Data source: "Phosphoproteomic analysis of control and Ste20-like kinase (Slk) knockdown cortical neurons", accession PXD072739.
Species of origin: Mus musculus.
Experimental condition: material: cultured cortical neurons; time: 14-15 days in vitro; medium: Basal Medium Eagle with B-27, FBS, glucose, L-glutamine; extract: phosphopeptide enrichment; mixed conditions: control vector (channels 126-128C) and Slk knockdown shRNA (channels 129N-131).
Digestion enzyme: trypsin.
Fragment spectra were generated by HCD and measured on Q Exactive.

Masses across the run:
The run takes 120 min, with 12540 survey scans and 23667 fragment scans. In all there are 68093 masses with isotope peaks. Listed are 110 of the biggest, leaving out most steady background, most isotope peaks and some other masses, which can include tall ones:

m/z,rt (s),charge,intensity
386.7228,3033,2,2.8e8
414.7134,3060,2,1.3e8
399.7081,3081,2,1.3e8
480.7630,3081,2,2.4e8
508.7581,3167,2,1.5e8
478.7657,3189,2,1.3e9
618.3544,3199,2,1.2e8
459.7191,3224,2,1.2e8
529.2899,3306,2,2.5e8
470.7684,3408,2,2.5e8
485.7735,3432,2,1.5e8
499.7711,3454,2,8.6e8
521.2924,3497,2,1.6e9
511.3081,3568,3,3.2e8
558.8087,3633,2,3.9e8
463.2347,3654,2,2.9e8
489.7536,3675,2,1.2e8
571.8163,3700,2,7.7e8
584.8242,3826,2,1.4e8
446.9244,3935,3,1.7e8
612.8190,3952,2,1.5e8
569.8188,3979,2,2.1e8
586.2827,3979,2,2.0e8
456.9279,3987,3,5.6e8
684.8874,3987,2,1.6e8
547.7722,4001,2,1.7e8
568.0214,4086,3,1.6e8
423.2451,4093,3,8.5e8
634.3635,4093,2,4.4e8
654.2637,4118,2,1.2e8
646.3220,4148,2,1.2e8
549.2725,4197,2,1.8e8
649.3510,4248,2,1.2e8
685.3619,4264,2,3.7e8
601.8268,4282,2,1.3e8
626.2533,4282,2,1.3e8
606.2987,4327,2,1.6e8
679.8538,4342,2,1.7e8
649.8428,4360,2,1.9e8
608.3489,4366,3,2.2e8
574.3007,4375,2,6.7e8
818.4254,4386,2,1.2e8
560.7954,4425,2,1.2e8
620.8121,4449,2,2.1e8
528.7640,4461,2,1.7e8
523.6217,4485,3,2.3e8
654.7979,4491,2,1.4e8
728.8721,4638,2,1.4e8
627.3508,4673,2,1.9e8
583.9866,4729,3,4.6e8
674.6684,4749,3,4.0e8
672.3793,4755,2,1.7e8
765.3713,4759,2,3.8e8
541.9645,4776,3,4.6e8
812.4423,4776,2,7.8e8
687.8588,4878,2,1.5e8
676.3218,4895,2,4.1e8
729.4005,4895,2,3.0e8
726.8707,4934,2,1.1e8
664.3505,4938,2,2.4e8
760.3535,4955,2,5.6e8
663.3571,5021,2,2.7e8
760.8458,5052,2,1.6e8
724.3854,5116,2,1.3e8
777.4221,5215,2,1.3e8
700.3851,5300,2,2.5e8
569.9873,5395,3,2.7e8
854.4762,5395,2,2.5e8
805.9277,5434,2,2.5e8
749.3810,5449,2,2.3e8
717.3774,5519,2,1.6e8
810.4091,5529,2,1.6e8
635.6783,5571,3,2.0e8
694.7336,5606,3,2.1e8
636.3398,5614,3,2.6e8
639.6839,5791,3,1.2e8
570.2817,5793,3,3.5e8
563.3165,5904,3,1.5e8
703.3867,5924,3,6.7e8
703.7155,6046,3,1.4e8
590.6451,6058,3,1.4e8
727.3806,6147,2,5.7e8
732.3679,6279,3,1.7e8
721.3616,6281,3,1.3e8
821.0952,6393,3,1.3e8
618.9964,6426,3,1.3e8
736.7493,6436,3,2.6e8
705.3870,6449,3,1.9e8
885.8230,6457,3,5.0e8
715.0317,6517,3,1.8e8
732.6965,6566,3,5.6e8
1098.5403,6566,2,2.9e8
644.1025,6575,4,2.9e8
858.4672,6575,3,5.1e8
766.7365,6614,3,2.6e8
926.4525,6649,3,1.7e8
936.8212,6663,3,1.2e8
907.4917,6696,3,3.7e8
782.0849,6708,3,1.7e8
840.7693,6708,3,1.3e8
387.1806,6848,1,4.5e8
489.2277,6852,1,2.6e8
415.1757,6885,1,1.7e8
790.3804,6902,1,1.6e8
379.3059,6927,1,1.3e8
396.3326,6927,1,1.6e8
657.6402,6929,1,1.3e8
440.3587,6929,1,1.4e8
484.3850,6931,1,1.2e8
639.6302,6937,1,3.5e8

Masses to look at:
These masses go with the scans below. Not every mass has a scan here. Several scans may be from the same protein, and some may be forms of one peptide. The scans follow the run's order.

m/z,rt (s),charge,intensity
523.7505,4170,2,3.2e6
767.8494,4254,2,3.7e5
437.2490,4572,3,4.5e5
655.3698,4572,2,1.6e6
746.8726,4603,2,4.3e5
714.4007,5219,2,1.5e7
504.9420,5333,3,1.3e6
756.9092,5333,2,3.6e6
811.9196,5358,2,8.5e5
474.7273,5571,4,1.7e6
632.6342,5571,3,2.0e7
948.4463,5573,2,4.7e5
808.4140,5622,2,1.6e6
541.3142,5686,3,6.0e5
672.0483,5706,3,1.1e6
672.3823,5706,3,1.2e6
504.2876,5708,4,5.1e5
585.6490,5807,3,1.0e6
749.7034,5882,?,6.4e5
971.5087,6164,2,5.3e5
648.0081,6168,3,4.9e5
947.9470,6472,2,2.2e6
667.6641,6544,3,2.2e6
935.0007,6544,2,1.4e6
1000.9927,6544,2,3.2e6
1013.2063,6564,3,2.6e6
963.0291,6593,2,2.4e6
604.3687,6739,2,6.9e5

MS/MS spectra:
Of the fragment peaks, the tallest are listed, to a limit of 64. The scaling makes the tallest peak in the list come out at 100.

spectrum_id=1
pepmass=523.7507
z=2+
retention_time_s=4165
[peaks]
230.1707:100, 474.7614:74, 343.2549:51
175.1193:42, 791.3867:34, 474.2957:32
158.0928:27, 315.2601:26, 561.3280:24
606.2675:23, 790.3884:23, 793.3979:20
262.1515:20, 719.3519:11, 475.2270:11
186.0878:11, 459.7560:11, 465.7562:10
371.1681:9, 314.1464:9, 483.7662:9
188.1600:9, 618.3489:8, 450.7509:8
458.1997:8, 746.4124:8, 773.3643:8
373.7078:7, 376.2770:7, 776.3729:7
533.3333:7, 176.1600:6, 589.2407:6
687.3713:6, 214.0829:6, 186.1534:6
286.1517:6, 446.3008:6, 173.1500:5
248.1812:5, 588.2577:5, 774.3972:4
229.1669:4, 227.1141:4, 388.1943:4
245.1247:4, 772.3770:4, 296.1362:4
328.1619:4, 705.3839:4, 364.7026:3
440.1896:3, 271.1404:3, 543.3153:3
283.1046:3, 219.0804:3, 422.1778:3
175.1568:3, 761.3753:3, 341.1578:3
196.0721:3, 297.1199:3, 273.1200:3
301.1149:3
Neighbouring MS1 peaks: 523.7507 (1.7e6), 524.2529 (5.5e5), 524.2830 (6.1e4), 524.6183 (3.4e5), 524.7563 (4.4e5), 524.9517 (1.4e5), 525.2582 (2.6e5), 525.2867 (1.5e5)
Putative peptide: [TMT6plex]-LMSGS[Phospho]SR (80%); alternatively [TMT6plex]-LMSGSS[Phospho]R (20%)
Protein: FERM domain-containing protein 5 (Frmd5, Q6P5H6)
Peak assignments (first sequence): whole tag at 230.17; prec-H3PO4²⁺ at 474.76; b1 at 343.25; y1 at 175.12; b2 at 474.30; y1-NH3 at 158.09; a1 at 315.26; b3 at 561.33; y6-H3PO4 at 606.27; y2 at 262.15; y5-H3PO4 at 475.23; b4 at 618.35; a3 at 533.33; b5-H3PO4 at 687.37; a2 at 446.30; b6-H3PO4 at 774.40; y4-H3PO4 at 388.19; y2-NH3 at 245.12; b3-H2O at 543.32; MS internal at 219.08

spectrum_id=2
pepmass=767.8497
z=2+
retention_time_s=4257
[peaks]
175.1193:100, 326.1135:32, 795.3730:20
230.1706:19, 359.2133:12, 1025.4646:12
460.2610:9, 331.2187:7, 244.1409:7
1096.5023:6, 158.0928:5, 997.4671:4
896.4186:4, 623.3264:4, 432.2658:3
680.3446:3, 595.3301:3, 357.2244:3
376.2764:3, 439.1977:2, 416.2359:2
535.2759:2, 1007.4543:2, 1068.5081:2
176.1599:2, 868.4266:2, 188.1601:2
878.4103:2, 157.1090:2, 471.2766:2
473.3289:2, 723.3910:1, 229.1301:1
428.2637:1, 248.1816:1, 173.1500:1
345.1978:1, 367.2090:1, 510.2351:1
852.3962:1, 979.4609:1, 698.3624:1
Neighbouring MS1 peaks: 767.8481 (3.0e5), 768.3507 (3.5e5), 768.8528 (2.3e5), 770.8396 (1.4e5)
Putative peptide: [TMT6plex]-ETYGDTEAIC[Trioxidation]R (90%)
Protein: Plasma membrane calcium-transporting ATPase 2 (Atp2b2, Q9R0K7)
Peak assignments: y1 at 175.12; y2 at 326.11; b5 at 795.37; whole tag at 230.17; b1 at 359.21; b7 at 1025.46; b2 at 460.26; a1 at 331.22; b8 at 1096.50; y1-NH3 at 158.09; a7 at 997.47; b6 at 896.42; b3 at 623.33; a2 at 432.27; b4 at 680.34; a3 at 595.33; y3 at 439.20; b7-H2O at 1007.45; a8 at 1068.51; a6 at 868.43; b6-H2O at 878.41; y1-H2O at 157.11; y4 at 510.24

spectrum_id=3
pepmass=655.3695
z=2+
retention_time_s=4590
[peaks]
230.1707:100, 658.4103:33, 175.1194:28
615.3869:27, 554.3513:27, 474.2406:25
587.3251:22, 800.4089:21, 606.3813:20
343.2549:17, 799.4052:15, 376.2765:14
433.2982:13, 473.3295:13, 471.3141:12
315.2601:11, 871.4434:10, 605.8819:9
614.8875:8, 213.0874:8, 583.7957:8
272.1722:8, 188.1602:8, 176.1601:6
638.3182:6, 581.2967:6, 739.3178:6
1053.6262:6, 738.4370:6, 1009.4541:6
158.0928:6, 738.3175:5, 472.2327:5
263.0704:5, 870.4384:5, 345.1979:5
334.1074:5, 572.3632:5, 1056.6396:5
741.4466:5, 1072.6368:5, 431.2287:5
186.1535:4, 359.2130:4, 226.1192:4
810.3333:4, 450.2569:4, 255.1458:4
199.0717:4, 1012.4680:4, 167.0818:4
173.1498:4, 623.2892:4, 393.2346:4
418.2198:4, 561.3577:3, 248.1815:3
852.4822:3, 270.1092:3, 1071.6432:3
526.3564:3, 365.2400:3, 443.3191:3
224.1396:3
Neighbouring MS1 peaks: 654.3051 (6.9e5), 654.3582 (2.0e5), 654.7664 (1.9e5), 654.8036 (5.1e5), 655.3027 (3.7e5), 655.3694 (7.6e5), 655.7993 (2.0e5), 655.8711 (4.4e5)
Putative peptide: [TMT6plex]-LQT[Phospho]PQGK[TMT6plex] (99%)
Protein: Disintegrin and metalloproteinase domain-containing protein 19 (Adam19, O35674)
Peak assignments: whole tag at 230.17; y4 at 658.41; b3-H3PO4 at 554.35; prec-H3PO4²⁺ at 606.38; b1 at 343.25; y1 at 376.28; y2 at 433.30; b2 at 471.31; a1 at 315.26; y5-H3PO4 at 741.45; y3 at 561.36; a2 at 443.32

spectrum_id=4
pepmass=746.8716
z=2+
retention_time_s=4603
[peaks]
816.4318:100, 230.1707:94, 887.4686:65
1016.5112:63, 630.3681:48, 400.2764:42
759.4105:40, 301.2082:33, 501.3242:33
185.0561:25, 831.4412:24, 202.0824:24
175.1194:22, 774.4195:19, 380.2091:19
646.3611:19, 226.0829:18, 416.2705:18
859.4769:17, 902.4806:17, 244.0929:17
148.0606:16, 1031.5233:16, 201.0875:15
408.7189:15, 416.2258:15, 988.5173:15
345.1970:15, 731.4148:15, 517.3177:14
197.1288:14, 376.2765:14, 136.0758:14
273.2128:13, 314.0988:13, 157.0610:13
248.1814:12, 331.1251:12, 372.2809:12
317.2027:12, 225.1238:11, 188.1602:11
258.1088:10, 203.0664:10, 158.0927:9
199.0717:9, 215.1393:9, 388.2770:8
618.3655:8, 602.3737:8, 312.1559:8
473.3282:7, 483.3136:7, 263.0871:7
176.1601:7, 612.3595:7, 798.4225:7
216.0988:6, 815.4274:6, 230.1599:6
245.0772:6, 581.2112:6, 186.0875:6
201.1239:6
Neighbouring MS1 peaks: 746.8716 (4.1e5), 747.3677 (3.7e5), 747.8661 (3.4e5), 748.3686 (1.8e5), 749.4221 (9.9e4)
Putative peptide: [TMT6plex]-SVTEQGAELSNE (99%)
Protein: 14-3-3 protein zeta/delta (Ywhaz, P63101)
Peak assignments: whole tag at 230.17; b6 at 831.44; b5 at 774.42; b4 at 646.36; b2 at 416.27; b7 at 902.48; y2-H2O at 244.09; y1 at 148.06; b8 at 1031.52; b3 at 517.32; y3-H2O at 331.13; b1 at 317.20; a2 at 388.28; a4 at 618.37; y2-NH3 at 245.08

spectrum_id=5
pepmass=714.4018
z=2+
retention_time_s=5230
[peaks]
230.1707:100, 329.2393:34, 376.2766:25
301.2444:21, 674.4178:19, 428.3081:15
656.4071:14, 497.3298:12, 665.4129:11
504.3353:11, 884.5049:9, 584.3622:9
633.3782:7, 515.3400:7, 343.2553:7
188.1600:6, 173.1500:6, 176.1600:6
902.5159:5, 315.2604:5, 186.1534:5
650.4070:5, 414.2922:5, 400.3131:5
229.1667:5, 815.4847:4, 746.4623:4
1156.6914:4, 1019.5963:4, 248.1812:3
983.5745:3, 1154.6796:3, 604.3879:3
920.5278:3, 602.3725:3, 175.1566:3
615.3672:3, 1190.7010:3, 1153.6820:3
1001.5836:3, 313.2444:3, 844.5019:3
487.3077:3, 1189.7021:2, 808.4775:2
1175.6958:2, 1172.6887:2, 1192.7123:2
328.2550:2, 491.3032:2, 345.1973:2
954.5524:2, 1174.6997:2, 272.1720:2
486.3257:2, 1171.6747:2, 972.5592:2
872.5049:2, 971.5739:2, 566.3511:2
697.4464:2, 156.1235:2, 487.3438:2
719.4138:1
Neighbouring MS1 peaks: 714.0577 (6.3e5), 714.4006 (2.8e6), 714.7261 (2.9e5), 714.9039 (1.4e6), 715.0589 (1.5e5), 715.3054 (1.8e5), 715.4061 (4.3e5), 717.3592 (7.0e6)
Putative peptide: [TMT6plex]-VVSS[Phospho]IEQK[TMT6plex] (95%)
Protein: 14-3-3 protein zeta/delta (Ywhaz, P63101)
Peak assignments: whole tag at 230.17; b1 at 329.24; y1 at 376.28; a1 at 301.24; b2 at 428.31; b3-H2O at 497.33; prec-H3PO4²⁺ at 665.41; y2 at 504.34; b4-H3PO4 at 584.36; y3 at 633.38; b3 at 515.34; y6-H3PO4 at 902.52; a2 at 400.31; y5-H3PO4 at 815.48; y4 at 746.46; y3-H2O at 615.37; y7-H3PO4 at 1001.58; y2-NH3 at 487.31; b7-H3PO4 at 954.55; y2-H2O at 486.33; b5-H3PO4 at 697.45; a3 at 487.34

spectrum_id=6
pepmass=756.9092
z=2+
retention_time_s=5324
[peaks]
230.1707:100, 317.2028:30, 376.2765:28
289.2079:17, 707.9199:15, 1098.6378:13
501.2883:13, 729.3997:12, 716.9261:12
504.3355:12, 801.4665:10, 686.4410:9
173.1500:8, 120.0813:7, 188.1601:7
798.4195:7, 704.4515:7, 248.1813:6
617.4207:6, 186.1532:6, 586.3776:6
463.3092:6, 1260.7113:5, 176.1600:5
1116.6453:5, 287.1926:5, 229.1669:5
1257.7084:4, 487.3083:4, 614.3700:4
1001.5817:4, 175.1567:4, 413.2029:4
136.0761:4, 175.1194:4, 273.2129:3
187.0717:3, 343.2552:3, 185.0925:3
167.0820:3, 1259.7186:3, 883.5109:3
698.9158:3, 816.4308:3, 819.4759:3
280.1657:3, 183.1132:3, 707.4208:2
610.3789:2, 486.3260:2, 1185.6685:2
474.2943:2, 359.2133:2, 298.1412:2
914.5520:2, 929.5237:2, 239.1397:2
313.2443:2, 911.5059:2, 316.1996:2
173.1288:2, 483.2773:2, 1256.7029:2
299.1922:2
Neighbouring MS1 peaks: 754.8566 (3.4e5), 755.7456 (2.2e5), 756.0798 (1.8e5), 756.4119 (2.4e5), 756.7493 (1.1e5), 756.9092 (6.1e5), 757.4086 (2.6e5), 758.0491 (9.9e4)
Putative peptide: [TMT6plex]-SPSIDS[Phospho]IQK[TMT6plex] (99%)
Protein: Plakophilin-4 (Pkp4, Q68FH0) (or a close relative)
Peak assignments: whole tag at 230.17; b1 at 317.20; y1 at 376.28; a1 at 289.21; prec-H3PO4²⁺ at 707.92; y8-H3PO4 at 1098.64; b3 at 501.29; b5 at 729.40; y2 at 504.34; y5-H3PO4 at 801.47; y4-H3PO4 at 686.44; b6-H3PO4 at 798.42; y3 at 617.42; a4 at 586.38; y2-NH3 at 487.31; b4 at 614.37; y7-H3PO4 at 1001.58; PSID internal at 413.20; PS internal at 185.09; PS-H2O internal at 167.08; y2-H2O at 486.33; y6-H3PO4 at 914.55; b7-H3PO4 at 911.51; b3-H2O at 483.28

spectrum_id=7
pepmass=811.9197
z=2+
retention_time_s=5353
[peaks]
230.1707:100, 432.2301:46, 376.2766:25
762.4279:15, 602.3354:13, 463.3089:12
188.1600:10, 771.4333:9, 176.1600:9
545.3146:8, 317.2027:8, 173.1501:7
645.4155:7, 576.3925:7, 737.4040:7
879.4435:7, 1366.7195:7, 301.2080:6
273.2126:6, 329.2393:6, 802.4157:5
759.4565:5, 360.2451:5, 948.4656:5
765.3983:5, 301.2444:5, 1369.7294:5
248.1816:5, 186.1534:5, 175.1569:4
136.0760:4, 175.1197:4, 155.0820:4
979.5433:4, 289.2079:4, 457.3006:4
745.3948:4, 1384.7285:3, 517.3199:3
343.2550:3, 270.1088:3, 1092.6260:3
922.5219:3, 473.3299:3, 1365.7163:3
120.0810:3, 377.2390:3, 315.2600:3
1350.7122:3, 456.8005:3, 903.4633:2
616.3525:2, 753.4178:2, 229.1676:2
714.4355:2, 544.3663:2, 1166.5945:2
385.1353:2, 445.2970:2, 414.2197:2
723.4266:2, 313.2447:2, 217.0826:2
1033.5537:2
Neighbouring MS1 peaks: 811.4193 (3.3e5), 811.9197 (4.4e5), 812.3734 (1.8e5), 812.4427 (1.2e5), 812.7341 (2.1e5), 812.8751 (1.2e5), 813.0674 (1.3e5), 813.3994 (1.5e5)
Putative peptide: [TMT6plex]-SDLGYNS[Phospho]LSK[TMT6plex] picked at isotope +1 (99%)
Protein: DENN domain containing 4A (Dennd4a, E9Q8V6)
Peak assignments: whole tag at 230.17; b2 at 432.23; y1 at 376.28; prec-H3PO4²⁺ at 762.43; b4 at 602.34; y2 at 463.31; b3 at 545.31; b1 at 317.20; y4-H3PO4 at 645.42; y3 at 576.39; a5 at 737.40; b6 at 879.44; prec-H2O²⁺ at 802.42; y5-H3PO4 at 759.46; b7-H3PO4 at 948.47; b5 at 765.40; imm. Y at 136.08; y7-H3PO4 at 979.54; a1 at 289.21; a3 at 517.32; y8-H3PO4 at 1092.63; y6-H3PO4 at 922.52; y2-H2O at 445.30; b2-H2O at 414.22

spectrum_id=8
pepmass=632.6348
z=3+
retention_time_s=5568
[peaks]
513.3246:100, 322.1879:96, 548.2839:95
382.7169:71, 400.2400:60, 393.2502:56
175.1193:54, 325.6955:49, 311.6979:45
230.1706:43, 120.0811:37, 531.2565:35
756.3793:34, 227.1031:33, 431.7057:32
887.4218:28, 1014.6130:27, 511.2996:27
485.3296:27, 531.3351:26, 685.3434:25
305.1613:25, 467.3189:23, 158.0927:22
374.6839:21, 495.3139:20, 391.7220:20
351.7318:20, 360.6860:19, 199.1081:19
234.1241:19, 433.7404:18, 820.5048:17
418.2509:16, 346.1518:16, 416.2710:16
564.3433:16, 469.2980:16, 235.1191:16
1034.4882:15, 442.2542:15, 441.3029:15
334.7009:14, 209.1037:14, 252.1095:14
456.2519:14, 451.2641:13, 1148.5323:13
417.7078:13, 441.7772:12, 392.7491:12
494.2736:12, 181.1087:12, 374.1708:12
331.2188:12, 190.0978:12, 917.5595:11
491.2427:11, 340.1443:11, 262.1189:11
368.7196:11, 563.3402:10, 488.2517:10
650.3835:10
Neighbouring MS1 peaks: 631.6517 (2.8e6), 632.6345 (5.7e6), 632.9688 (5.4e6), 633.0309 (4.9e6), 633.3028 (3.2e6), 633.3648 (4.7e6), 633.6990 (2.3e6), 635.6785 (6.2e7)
Putative peptide: [TMT6plex]-TS[Phospho]IHNFMAHPEFR (98%)
Protein: Plasma membrane calcium-transporting ATPase 2 (Atp2b2, Q9R0K7)
Peak assignments: b3-H3PO4 at 513.32; y2 at 322.19; y4 at 548.28; b5-H3PO4²⁺ at 382.72; b2-H3PO4 at 400.24; y1 at 175.12; b4-H3PO4²⁺ at 325.70; whole tag at 230.17; imm. F at 120.08; y4-NH3 at 531.26; y6 at 756.38; PE internal at 227.10; b5²⁺ at 431.71; y7 at 887.42; y5 at 685.34; y2-NH3 at 305.16; y1-NH3 at 158.09; b4²⁺ at 374.68; PE-CO internal at 199.11; NF-CO internal at 234.12; HP internal at 235.12; y8 at 1034.49; AH internal at 209.10; HN internal at 252.11; b6-H3PO4²⁺ at 456.25; y9 at 1148.53; AH-CO internal at 181.11; PEF internal at 374.17; b1 at 331.22; MAH internal at 340.14; NF internal at 262.12; b4-H3PO4 at 650.38

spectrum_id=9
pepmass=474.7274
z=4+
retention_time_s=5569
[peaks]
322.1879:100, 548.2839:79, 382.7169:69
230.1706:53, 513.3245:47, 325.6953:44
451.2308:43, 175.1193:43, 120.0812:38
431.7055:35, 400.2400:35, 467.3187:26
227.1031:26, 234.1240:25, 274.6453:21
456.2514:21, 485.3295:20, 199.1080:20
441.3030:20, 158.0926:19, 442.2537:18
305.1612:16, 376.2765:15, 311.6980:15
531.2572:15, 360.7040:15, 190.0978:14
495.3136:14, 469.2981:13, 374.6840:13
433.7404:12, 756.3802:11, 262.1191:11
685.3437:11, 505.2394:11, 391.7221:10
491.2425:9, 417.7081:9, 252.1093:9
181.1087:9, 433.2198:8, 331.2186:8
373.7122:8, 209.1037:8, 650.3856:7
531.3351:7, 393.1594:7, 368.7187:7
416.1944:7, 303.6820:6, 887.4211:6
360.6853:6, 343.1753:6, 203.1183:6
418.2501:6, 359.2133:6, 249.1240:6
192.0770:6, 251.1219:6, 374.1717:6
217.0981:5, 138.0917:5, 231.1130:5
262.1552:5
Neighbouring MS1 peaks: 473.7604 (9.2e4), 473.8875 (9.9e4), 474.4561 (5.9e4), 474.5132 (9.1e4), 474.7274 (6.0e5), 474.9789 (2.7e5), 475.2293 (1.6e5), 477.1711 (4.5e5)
The same neutral mass as scan 8, at another charge and at about the same time. Shared peaks include scan 8's b4²⁺, b5²⁺, y1, y2, y4, y5, y6 and y7.
Putative peptide: [TMT6plex]-TS[Phospho]IHNFMAHPEFR (90%); alternatively [TMT6plex]-T[Phospho]SIHNFMAHPEFR (10%)
Protein: Plasma membrane calcium-transporting ATPase 2 (Atp2b2, Q9R0K7)
Peak assignments (first sequence): y2 at 322.19; y4 at 548.28; b5-H3PO4²⁺ at 382.72; whole tag at 230.17; b3-H3PO4 at 513.32; b4-H3PO4²⁺ at 325.70; y3 at 451.23; y1 at 175.12; imm. F at 120.08; b5²⁺ at 431.71; b2-H3PO4 at 400.24; PE internal at 227.10; NF-CO internal at 234.12; y4²⁺ at 274.65; b6-H3PO4²⁺ at 456.25; PE-CO internal at 199.11; y1-NH3 at 158.09; y2-NH3 at 305.16; y4-NH3 at 531.26; b4²⁺ at 374.68; y6 at 756.38; NF internal at 262.12; y5 at 685.34; b6²⁺ at 505.24; HN internal at 252.11; AH-CO internal at 181.11; y3-H2O at 433.22; b1 at 331.22; AH internal at 209.10; b4-H3PO4 at 650.39; NFM internal at 393.16; y7 at 887.42; y5²⁺ at 343.18; PEF internal at 374.17

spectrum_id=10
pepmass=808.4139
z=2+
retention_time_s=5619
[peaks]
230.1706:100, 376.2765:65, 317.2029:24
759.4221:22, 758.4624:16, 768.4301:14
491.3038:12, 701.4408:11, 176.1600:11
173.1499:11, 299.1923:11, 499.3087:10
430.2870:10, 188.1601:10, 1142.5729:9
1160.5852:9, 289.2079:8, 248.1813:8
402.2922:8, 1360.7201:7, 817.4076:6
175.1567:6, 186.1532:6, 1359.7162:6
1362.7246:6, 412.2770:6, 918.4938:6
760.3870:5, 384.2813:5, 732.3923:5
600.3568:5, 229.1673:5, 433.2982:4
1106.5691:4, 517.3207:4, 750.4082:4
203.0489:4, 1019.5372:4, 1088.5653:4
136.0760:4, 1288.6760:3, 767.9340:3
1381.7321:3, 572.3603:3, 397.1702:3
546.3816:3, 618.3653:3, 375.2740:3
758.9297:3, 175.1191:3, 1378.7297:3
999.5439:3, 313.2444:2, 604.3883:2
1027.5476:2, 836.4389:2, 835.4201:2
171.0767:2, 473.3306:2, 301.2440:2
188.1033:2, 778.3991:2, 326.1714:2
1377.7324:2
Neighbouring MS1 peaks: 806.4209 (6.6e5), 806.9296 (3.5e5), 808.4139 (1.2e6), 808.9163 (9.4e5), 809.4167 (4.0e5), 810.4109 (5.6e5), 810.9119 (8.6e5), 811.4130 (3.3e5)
Putative peptide: [TMT6plex]-SIS[Phospho]TC[Carbamidomethyl]GPLDK[TMT6plex] (50%); alternatively [TMT6plex]-SIST[Phospho]C[Carbamidomethyl]GPLDK[TMT6plex] (35%); alternatively [TMT6plex]-S[Phospho]ISTC[Carbamidomethyl]GPLDK[TMT6plex] (15%)
Protein: DENN domain containing 4A (Dennd4a, E9Q8V6)
Peak assignments (first sequence): whole tag at 230.17; y1 at 376.28; b1 at 317.20; prec-H3PO4²⁺ at 759.42; y5 at 758.46; y2 at 491.30; y4 at 701.44; b3-H3PO4 at 499.31; b2 at 430.29; b9-H3PO4 at 1142.57; a1 at 289.21; a2 at 402.29; b6-H3PO4 at 817.41; b2-H2O at 412.28; y6 at 918.49; b5-H3PO4 at 760.39; b4-H3PO4 at 600.36; y7 at 1019.54; y8-H3PO4 at 1088.57; y3 at 604.39; b8-H3PO4 at 1027.55; PLD internal at 326.17

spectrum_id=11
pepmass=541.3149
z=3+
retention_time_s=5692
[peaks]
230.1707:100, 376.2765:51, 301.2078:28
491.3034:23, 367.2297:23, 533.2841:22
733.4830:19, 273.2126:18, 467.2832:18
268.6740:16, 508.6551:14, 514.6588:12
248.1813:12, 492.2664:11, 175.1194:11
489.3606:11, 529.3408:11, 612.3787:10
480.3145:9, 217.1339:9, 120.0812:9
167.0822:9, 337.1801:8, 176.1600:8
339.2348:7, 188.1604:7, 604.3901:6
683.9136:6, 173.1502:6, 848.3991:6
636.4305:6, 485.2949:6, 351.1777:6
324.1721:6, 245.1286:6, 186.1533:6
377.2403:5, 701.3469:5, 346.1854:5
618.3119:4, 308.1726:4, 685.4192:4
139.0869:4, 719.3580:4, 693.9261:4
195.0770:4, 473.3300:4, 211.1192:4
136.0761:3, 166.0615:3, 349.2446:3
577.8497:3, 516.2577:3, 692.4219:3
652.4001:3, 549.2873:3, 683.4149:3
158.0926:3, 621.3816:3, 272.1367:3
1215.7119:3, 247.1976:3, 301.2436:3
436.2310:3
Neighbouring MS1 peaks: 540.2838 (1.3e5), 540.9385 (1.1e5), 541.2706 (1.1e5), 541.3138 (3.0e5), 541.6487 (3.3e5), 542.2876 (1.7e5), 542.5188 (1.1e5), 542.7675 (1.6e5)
Putative peptide: [TMT6plex]-APS[Phospho]PARPFLK[TMT6plex] (99%)
Protein: Microtubule cross-linking factor 1 (Mtcl1, Q3UHU5)
Peak assignments: whole tag at 230.17; y1 at 376.28; b1 at 301.21; y4 at 733.48; a1 at 273.21; b3-H3PO4 at 467.28; prec-H3PO4³⁺ at 508.66; y2 at 489.36; y7²⁺ at 529.34; y9-H3PO4²⁺ at 612.38; imm. F at 120.08; y3 at 636.43

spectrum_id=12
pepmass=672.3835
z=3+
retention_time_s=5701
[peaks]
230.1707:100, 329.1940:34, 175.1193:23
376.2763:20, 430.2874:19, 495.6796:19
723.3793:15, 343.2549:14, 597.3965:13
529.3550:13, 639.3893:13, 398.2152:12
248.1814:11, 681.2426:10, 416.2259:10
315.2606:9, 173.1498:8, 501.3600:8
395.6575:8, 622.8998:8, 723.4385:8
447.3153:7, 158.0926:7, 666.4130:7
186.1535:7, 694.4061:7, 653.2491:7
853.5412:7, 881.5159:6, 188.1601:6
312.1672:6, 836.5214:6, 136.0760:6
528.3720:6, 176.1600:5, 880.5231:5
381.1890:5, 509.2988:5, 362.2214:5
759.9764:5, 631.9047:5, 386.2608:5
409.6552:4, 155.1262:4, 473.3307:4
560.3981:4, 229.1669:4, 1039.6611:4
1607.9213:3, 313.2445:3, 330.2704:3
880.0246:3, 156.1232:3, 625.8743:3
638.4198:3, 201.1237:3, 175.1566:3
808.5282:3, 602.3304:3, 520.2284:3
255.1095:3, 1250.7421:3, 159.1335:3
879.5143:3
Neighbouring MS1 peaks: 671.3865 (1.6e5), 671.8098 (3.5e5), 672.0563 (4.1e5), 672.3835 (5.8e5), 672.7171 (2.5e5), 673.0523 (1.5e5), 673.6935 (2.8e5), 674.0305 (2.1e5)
Putative peptide: [TMT6plex]-LSVHGLK[TMT6plex]PLDS[Phospho]PGR picked at isotope +1 (99%)
Protein: Thyroid hormone receptor interactor 11 (Trip11, B2RY51)
Peak assignments: whole tag at 230.17; y3 at 329.19; y1 at 175.12; b2 at 430.29; y7-H3PO4 at 723.38; b1 at 343.25; b7²⁺ at 597.40; b3 at 529.36; prec-H3PO4³⁺ at 639.39; y4-H3PO4 at 398.22; a1 at 315.26; a3 at 501.36; b5 at 723.44; y1-NH3 at 158.09; b4 at 666.41; y11-H3PO4²⁺ at 694.41; y3-NH3 at 312.17; b6 at 836.52; GLK[TMT6plex] internal at 528.37; SVHG internal at 381.19; b5²⁺ at 362.22; b10²⁺ at 759.98; y10-H3PO4²⁺ at 625.87; a4 at 638.42; a6 at 808.53; y10-H3PO4 at 1250.74

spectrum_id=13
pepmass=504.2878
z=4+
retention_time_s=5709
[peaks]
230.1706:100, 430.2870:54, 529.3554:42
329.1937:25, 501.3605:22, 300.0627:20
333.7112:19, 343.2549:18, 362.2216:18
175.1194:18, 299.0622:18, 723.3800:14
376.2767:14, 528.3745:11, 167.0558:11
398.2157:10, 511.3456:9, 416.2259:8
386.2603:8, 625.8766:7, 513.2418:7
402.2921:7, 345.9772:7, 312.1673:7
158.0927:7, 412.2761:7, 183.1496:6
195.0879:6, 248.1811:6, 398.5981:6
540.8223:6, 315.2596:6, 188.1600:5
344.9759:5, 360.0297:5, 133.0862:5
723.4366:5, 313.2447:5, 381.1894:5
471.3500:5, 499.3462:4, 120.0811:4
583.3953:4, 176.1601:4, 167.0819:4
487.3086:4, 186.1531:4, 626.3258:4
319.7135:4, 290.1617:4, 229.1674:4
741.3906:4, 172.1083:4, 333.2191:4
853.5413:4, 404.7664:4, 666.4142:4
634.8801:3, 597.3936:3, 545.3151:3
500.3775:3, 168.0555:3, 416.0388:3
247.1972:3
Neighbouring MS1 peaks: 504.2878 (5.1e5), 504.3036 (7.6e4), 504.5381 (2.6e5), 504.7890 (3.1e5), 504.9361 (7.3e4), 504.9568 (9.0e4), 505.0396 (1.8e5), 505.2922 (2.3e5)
Putative peptide: [TMT6plex]-LSVHGLK[TMT6plex]PLDS[Phospho]PGR (99%)
Protein: Thyroid hormone receptor interactor 11 (Trip11, B2RY51)
Peak assignments: whole tag at 230.17; b2 at 430.29; b3 at 529.36; y3 at 329.19; a3 at 501.36; b4²⁺ at 333.71; b1 at 343.25; b5²⁺ at 362.22; y1 at 175.12; y7-H3PO4 at 723.38; GLK[TMT6plex] internal at 528.37; y4-H3PO4 at 398.22; b3-H2O at 511.35; y10-H3PO4²⁺ at 625.88; y5-H3PO4 at 513.24; a2 at 402.29; y3-NH3 at 312.17; y1-NH3 at 158.09; b2-H2O at 412.28; HG internal at 195.09; b7³⁺ at 398.60; y8-H3PO4²⁺ at 540.82; a1 at 315.26; b5 at 723.44; SVHG internal at 381.19; LK[TMT6plex] internal at 471.35; y6-H3PO4 at 626.33; b4 at 666.41; b7²⁺ at 597.39

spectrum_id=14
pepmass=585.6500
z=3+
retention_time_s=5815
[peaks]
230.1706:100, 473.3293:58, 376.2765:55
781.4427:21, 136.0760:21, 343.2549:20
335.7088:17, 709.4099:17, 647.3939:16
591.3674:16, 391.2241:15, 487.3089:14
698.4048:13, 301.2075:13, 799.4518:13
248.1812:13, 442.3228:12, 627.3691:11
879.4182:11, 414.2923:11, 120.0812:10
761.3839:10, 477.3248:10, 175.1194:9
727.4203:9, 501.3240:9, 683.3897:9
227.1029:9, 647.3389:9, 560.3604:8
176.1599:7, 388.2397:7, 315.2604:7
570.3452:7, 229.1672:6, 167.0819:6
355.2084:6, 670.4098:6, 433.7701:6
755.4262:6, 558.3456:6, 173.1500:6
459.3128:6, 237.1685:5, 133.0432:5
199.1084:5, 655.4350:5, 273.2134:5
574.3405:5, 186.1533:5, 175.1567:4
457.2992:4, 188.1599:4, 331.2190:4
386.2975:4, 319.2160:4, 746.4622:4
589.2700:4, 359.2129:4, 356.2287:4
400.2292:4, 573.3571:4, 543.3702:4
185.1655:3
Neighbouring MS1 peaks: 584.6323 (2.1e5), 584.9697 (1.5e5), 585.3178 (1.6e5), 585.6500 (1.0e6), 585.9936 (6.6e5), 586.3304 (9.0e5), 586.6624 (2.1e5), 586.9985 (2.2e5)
Putative peptide: [TMT6plex]-ASVC[Carbamidomethyl]NLQIS[Phospho]PK[TMT6plex] (85%); alternatively [TMT6plex]-LVTS[Phospho]DPEINTK[TMT6plex] (10%)
Protein: Phosphatidylinositol 4-phosphate 3-kinase C2 domain-containing subunit alpha (Pik3c2a, Q61194)
Peak assignments (first sequence): whole tag at 230.17; y2 at 473.33; y1 at 376.28; b3 at 487.31; b1 at 301.21; b5 at 761.38; b4 at 647.34; b2 at 388.24; a3 at 459.31; y2²⁺ at 237.17; imm. C(cam) at 133.04; y4-H3PO4 at 655.44; a1 at 273.21

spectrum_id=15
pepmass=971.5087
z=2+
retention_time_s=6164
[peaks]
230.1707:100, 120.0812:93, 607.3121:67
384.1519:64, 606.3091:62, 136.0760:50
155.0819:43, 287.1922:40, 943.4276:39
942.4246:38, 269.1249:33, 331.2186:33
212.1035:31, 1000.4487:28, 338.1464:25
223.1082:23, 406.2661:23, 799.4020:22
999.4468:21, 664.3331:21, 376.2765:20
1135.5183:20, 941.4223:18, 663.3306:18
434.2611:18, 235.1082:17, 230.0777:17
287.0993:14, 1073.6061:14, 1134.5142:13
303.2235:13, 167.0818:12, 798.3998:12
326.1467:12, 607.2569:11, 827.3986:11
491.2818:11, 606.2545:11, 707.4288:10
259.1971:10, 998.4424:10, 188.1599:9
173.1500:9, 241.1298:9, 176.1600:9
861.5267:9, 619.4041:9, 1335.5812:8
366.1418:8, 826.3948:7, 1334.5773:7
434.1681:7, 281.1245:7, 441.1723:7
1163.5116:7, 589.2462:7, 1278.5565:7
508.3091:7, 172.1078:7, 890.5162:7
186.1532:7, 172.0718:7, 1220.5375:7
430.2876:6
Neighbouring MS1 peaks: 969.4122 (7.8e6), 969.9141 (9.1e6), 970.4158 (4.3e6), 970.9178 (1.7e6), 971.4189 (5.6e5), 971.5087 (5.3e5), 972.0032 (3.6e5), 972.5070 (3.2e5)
Putative peptide: [TMT6plex]-TPM[Oxidation]IT[Phospho]PDLESGVK[TMT6plex] (90%)
Protein: Plexin-A4 (Plxna4, Q80UG2)
Peak assignments: whole tag at 230.17; b1 at 331.22; y1 at 376.28; y8 at 1073.61; a1 at 303.22; y6 at 861.53; y4 at 619.40

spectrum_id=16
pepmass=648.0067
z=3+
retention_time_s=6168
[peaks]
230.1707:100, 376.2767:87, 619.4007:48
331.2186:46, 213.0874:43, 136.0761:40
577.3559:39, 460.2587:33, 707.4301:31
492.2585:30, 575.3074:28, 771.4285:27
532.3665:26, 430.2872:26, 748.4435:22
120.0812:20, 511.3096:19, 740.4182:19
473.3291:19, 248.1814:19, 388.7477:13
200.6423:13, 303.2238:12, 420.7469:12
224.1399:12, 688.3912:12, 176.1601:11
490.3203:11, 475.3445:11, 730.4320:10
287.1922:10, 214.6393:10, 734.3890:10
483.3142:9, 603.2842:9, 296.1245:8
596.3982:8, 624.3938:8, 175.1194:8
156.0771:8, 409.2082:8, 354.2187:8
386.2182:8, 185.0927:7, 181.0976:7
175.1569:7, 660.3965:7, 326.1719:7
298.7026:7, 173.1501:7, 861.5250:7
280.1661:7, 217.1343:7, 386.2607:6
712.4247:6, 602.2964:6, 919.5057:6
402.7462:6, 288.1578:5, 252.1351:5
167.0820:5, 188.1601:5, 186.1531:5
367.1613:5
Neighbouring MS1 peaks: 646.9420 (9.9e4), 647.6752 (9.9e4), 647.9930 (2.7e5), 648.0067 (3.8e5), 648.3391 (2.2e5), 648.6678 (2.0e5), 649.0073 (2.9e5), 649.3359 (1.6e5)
The same neutral mass as scan 15, at another charge and at about the same time. Recurring here: scan 15's b1, y1, y4 and y6.
Putative peptide: [TMT6plex]-TPM[Oxidation]IT[Phospho]PDLESGVK[TMT6plex] (99%)
Protein: Plexin-A4 (Plxna4, Q80UG2)
Peak assignments: whole tag at 230.17; y1 at 376.28; y4 at 619.40; b1 at 331.22; b3 at 575.31; b5-H3PO4 at 771.43; y3 at 532.37; y5 at 748.44; b3-CH4SO at 511.31; a1 at 303.22; b4 at 688.39; y2 at 475.34; y5-H2O at 730.43; b4-CH4SO at 624.39; a4 at 660.40; PDL internal at 326.17; y6 at 861.53

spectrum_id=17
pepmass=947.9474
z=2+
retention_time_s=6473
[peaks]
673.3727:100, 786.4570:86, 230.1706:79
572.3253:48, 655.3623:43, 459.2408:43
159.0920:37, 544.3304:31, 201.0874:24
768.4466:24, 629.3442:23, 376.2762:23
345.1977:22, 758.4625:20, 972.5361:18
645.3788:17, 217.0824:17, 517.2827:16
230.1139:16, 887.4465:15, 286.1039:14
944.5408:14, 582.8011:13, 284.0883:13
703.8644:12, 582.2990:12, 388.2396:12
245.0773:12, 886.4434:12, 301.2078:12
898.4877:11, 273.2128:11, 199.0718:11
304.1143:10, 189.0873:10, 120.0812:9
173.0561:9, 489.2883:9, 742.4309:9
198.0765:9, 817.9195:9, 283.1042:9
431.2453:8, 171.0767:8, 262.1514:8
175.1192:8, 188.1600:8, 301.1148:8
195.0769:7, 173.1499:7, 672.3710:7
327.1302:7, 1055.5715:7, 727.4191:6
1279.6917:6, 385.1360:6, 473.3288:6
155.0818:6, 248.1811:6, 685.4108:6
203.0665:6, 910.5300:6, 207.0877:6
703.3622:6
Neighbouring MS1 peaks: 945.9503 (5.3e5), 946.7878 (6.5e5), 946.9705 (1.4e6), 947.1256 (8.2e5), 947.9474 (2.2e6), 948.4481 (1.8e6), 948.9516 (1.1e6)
Putative peptide: [TMT6plex]-DNLTLWTSDTQGDEA (75%)
Protein: 14-3-3 protein zeta/delta (Ywhaz, P63101), if the peptide is right
Peak assignments: b4 at 673.37; b5 at 786.46; whole tag at 230.17; b3 at 572.33; b4-H2O at 655.36; b2 at 459.24; imm. W at 159.09; a3 at 544.33; y2-H2O at 201.09; b5-H2O at 768.45; b1 at 345.20; a5 at 758.46; b6 at 972.54; a4 at 645.38; DT internal at 217.08; TQ internal at 230.11; TSD-H2O internal at 286.10; a6 at 944.54; DE internal at 245.08; DT-H2O internal at 199.07; TSD internal at 304.11; TS internal at 189.09; GD internal at 173.06; a2 at 431.25; TS-H2O internal at 171.08; QGD internal at 301.11; b7-H2O at 1055.57; SD internal at 203.07

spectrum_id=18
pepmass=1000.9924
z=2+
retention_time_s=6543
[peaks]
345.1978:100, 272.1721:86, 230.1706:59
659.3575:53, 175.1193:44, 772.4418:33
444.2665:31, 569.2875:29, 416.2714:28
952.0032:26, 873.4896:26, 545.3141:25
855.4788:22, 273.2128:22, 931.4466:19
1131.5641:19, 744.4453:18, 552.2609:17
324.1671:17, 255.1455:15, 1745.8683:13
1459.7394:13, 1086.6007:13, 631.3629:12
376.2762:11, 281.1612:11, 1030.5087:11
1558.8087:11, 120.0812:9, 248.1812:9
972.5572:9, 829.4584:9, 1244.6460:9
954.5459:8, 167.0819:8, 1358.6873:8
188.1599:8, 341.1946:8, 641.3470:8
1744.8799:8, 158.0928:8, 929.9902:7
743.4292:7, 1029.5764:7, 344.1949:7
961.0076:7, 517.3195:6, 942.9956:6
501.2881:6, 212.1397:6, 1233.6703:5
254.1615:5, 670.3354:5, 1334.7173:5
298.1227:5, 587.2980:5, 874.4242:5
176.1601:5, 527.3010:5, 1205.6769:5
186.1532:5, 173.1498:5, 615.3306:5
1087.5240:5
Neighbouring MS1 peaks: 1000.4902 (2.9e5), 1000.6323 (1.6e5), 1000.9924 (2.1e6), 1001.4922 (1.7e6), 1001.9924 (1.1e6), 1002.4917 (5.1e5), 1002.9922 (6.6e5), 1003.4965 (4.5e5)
Putative peptide: [TMT6plex]-DVTNLTVGGFTPMS[Phospho]PR (99%)
Protein: Transcription elongation factor SPT5 (Supt5h, O55201)
Peak assignments: b1 at 345.20; y2 at 272.17; whole tag at 230.17; b4 at 659.36; y1 at 175.12; b5 at 772.44; b2 at 444.27; y5-H3PO4 at 569.29; a2 at 416.27; prec-H3PO4²⁺ at 952.00; b6 at 873.49; b3 at 545.31; b6-H2O at 855.48; y9-H3PO4 at 931.45; y11-H3PO4 at 1131.56; a5 at 744.45; y2-NH3 at 255.15; y14-H3PO4 at 1459.74; b9 at 1086.60; a4 at 631.36; y10-H3PO4 at 1030.51; y15-H3PO4 at 1558.81; imm. F at 120.08; b7 at 972.56; y12-H3PO4 at 1244.65; b7-H2O at 954.55; y13-H3PO4 at 1358.69; y3-H3PO4 at 341.19; b4-H2O at 641.35; y1-NH3 at 158.09; b8 at 1029.58; a3 at 517.32; b10 at 1233.67; y2-H2O at 254.16; y6-H3PO4 at 670.34; b11 at 1334.72; y8-H3PO4 at 874.42; b3-H2O at 527.30; a10 at 1205.68

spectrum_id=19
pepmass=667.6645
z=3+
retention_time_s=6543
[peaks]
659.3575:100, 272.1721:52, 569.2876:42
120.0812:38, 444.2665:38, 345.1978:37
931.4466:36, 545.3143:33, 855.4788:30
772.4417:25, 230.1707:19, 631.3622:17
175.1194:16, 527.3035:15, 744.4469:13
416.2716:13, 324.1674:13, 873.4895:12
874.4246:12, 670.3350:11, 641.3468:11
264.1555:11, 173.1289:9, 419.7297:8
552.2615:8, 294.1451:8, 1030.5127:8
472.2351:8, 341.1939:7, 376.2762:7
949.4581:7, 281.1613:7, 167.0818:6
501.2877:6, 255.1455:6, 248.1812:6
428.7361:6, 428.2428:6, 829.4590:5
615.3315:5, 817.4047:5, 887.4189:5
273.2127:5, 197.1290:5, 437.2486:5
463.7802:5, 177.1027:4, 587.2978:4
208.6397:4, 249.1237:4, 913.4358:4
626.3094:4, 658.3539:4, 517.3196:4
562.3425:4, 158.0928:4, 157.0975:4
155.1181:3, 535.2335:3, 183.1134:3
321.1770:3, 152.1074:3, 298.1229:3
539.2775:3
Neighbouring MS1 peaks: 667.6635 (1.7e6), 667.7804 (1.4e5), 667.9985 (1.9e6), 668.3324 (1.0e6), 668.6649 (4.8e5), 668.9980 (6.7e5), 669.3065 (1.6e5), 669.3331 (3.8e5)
Same neutral mass as scan 18, at another charge and at about the same time. Recurring here: that scan's b1, b2, b3, b4, b5, b6, y1 and y2.
Putative peptide: [TMT6plex]-DVTNLTVGGFTPMS[Phospho]PR (98%)
Protein: Transcription elongation factor SPT5 (Supt5h, O55201)
Peak assignments: b4 at 659.36; y2 at 272.17; y5-H3PO4 at 569.29; imm. F at 120.08; b2 at 444.27; b1 at 345.20; y9-H3PO4 at 931.45; b3 at 545.31; b6-H2O at 855.48; b5 at 772.44; whole tag at 230.17; a4 at 631.36; y1 at 175.12; b3-H2O at 527.30; a5 at 744.45; a2 at 416.27; b6 at 873.49; y8-H3PO4 at 874.42; y6-H3PO4 at 670.34; b4-H2O at 641.35; y10-H3PO4 at 1030.51; y4-H3PO4 at 472.24; y3-H3PO4 at 341.19; y2-NH3 at 255.15; y7-H3PO4 at 817.40; FT internal at 249.12; a3 at 517.32; y1-NH3 at 158.09; VG internal at 157.10

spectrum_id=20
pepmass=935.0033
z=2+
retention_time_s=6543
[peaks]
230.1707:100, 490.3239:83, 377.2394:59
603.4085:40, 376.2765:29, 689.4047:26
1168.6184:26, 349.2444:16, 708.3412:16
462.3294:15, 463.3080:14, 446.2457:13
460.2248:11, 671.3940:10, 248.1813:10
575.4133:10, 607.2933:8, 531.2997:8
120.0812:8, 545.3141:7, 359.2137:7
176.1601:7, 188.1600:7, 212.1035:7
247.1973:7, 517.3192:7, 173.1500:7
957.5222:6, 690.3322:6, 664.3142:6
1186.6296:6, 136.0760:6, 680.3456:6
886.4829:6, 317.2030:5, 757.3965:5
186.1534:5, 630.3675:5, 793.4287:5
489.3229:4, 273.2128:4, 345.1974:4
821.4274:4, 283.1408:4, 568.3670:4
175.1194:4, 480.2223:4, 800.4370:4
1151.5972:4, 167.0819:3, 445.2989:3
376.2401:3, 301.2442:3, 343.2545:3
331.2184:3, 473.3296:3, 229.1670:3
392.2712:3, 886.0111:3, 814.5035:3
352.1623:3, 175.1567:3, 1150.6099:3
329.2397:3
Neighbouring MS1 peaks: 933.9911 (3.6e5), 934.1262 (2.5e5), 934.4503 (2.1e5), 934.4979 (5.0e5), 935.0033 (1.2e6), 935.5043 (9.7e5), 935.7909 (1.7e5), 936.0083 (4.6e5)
Putative peptide: [TMT6plex]-FLIPNAS[Phospho]QPESK[TMT6plex] (99%)
Protein: 14-3-3 protein zeta/delta (Ywhaz, P63101)
Peak assignments: whole tag at 230.17; b2 at 490.32; b1 at 377.24; b3 at 603.41; y1 at 376.28; y4 at 689.40; y9-H3PO4 at 1168.62; a1 at 349.24; a2 at 462.33; y2 at 463.31; y4-H2O at 671.39; a3 at 575.41; imm. F at 120.08; PN internal at 212.10; y7-H3PO4 at 957.52; y6-H3PO4 at 886.48; PNA internal at 283.14; y5-NH3 at 800.44; y2-H2O at 445.30; prec-H3PO4²⁺ at 886.01; b5 at 814.50

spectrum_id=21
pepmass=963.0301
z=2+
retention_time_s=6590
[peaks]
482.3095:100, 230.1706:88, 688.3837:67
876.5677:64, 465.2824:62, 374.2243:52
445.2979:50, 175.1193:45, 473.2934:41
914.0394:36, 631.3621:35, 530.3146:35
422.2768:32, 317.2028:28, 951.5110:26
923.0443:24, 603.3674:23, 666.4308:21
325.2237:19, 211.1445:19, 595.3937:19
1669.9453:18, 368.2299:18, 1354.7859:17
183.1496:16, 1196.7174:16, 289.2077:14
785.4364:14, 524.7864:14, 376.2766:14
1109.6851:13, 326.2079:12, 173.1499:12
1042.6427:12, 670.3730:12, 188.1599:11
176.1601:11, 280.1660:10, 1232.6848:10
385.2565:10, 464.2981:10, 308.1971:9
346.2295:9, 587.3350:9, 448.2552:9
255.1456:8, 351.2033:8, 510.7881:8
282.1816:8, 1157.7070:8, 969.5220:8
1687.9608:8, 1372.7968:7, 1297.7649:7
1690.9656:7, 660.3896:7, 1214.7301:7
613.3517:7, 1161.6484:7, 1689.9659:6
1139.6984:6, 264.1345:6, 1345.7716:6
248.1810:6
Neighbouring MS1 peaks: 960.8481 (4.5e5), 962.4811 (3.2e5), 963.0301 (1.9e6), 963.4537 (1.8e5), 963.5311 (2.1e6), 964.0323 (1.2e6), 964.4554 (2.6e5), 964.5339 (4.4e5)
Putative peptide: [TMT6plex]-SGVGTGPPS[Phospho]PIALPPLR (99%)
Protein: Dual specificity tyrosine-phosphorylation-regulated kinase 2 (Dyrk2, Q5U4C9)
Peak assignments: y4 at 482.31; whole tag at 230.17; b6 at 688.38; y8 at 876.57; y4-NH3 at 465.28; b2 at 374.22; a3 at 445.30; y1 at 175.12; b3 at 473.29; prec-H3PO4²⁺ at 914.04; b5 at 631.36; b4 at 530.31; b1 at 317.20; b9-H3PO4 at 951.51; a5 at 603.37; y6 at 666.43; PI internal at 211.14; y5 at 595.39; y3-NH3 at 368.23; y14-H3PO4 at 1354.79; PI-CO internal at 183.15; y12-H3PO4 at 1196.72; a1 at 289.21; b7 at 785.44; y10-H3PO4 at 1042.64; b6-H2O at 670.37; b12-H3PO4 at 1232.68; y3 at 385.26; y4-H2O at 464.30; LPP internal at 308.20; a2 at 346.23; PIA internal at 282.18; y13-H3PO4 at 1297.76; a6 at 660.39; b5-H2O at 613.35; b11-H3PO4 at 1161.65; y11-H3PO4 at 1139.70; b13-H3PO4 at 1345.77

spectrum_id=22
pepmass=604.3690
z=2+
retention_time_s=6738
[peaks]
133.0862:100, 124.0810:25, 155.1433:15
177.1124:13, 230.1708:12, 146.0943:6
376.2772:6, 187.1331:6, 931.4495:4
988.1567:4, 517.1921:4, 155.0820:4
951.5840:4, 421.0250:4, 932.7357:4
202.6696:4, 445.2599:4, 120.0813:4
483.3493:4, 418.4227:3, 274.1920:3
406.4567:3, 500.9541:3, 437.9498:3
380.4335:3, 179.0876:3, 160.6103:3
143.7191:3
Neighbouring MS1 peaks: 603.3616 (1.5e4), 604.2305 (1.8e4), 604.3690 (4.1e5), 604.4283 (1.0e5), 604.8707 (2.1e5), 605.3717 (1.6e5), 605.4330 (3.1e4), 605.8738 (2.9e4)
Putative peptide: no confident match

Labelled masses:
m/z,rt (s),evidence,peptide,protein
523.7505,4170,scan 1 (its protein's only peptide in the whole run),[TMT6plex]-LMSGS[Phospho]SR (site uncertain),Frmd5 (rests on one peptide)
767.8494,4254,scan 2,[TMT6plex]-ETYGDTEAIC[Trioxidation]R,Atp2b2
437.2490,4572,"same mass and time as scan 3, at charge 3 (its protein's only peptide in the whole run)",[TMT6plex]-LQT[Phospho]PQGK[TMT6plex],Adam19 (rests on one peptide)
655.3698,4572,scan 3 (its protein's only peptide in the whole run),[TMT6plex]-LQT[Phospho]PQGK[TMT6plex],Adam19 (rests on one peptide)
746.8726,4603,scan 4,[TMT6plex]-SVTEQGAELSNE,Ywhaz
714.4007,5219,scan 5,[TMT6plex]-VVSS[Phospho]IEQK[TMT6plex],Ywhaz
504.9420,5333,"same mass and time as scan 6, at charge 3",[TMT6plex]-SPSIDS[Phospho]IQK[TMT6plex],Pkp4 (or a close relative)
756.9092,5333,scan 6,[TMT6plex]-SPSIDS[Phospho]IQK[TMT6plex],Pkp4 (or a close relative)
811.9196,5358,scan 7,[TMT6plex]-SDLGYNS[Phospho]LSK[TMT6plex] picked at isotope +1,Dennd4a
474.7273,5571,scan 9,[TMT6plex]-TS[Phospho]IHNFMAHPEFR (site uncertain),Atp2b2
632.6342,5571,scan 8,[TMT6plex]-TS[Phospho]IHNFMAHPEFR,Atp2b2
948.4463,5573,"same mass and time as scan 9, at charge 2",[TMT6plex]-TS[Phospho]IHNFMAHPEFR (site uncertain),Atp2b2
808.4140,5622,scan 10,[TMT6plex]-SIS[Phospho]TC[Carbamidomethyl]GPLDK[TMT6plex] (site uncertain),Dennd4a
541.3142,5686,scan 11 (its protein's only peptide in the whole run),[TMT6plex]-APS[Phospho]PARPFLK[TMT6plex],Mtcl1 (rests on one peptide)
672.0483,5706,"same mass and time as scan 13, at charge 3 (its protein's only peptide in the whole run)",[TMT6plex]-LSVHGLK[TMT6plex]PLDS[Phospho]PGR,Trip11 (rests on one peptide)
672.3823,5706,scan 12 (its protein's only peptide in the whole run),[TMT6plex]-LSVHGLK[TMT6plex]PLDS[Phospho]PGR picked at isotope +1,Trip11 (rests on one peptide)
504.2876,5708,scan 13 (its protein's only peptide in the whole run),[TMT6plex]-LSVHGLK[TMT6plex]PLDS[Phospho]PGR,Trip11 (rests on one peptide)
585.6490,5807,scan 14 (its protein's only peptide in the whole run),[TMT6plex]-ASVC[Carbamidomethyl]NLQIS[Phospho]PK[TMT6plex],Pik3c2a (rests on one peptide)
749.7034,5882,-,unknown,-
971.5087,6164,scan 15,[TMT6plex]-TPM[Oxidation]IT[Phospho]PDLESGVK[TMT6plex],Plxna4
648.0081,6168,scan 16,[TMT6plex]-TPM[Oxidation]IT[Phospho]PDLESGVK[TMT6plex],Plxna4
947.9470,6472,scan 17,[TMT6plex]-DNLTLWTSDTQGDEA (uncertain),"Ywhaz, if the peptide is right"
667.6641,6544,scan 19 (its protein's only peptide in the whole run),[TMT6plex]-DVTNLTVGGFTPMS[Phospho]PR,Supt5h (rests on one peptide)
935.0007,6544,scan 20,[TMT6plex]-FLIPNAS[Phospho]QPESK[TMT6plex],Ywhaz
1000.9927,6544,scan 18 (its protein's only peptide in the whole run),[TMT6plex]-DVTNLTVGGFTPMS[Phospho]PR,Supt5h (rests on one peptide)
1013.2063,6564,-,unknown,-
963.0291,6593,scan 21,[TMT6plex]-SGVGTGPPS[Phospho]PIALPPLR,Dyrk2
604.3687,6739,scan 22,unknown,-

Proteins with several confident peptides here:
- Scans 2, 8 and 9: 2 peptides of Plasma membrane calcium-transporting ATPase 2 (Atp2b2, Q9R0K7). These scans cover residues 48-58 and 1117-1129 of its 1198 residues.
- Scans 4, 5 and 20: 3 peptides of 14-3-3 protein zeta/delta (Ywhaz, P63101). These scans cover residues 28-39, 61-68 and 104-115 of its 245 residues. Scan 17 may belong here too.
- Scans 7 and 10: 2 peptides of DENN domain containing 4A (Dennd4a, E9Q8V6). These scans cover residues 905-914 and 1584-1593 of its 1869 residues.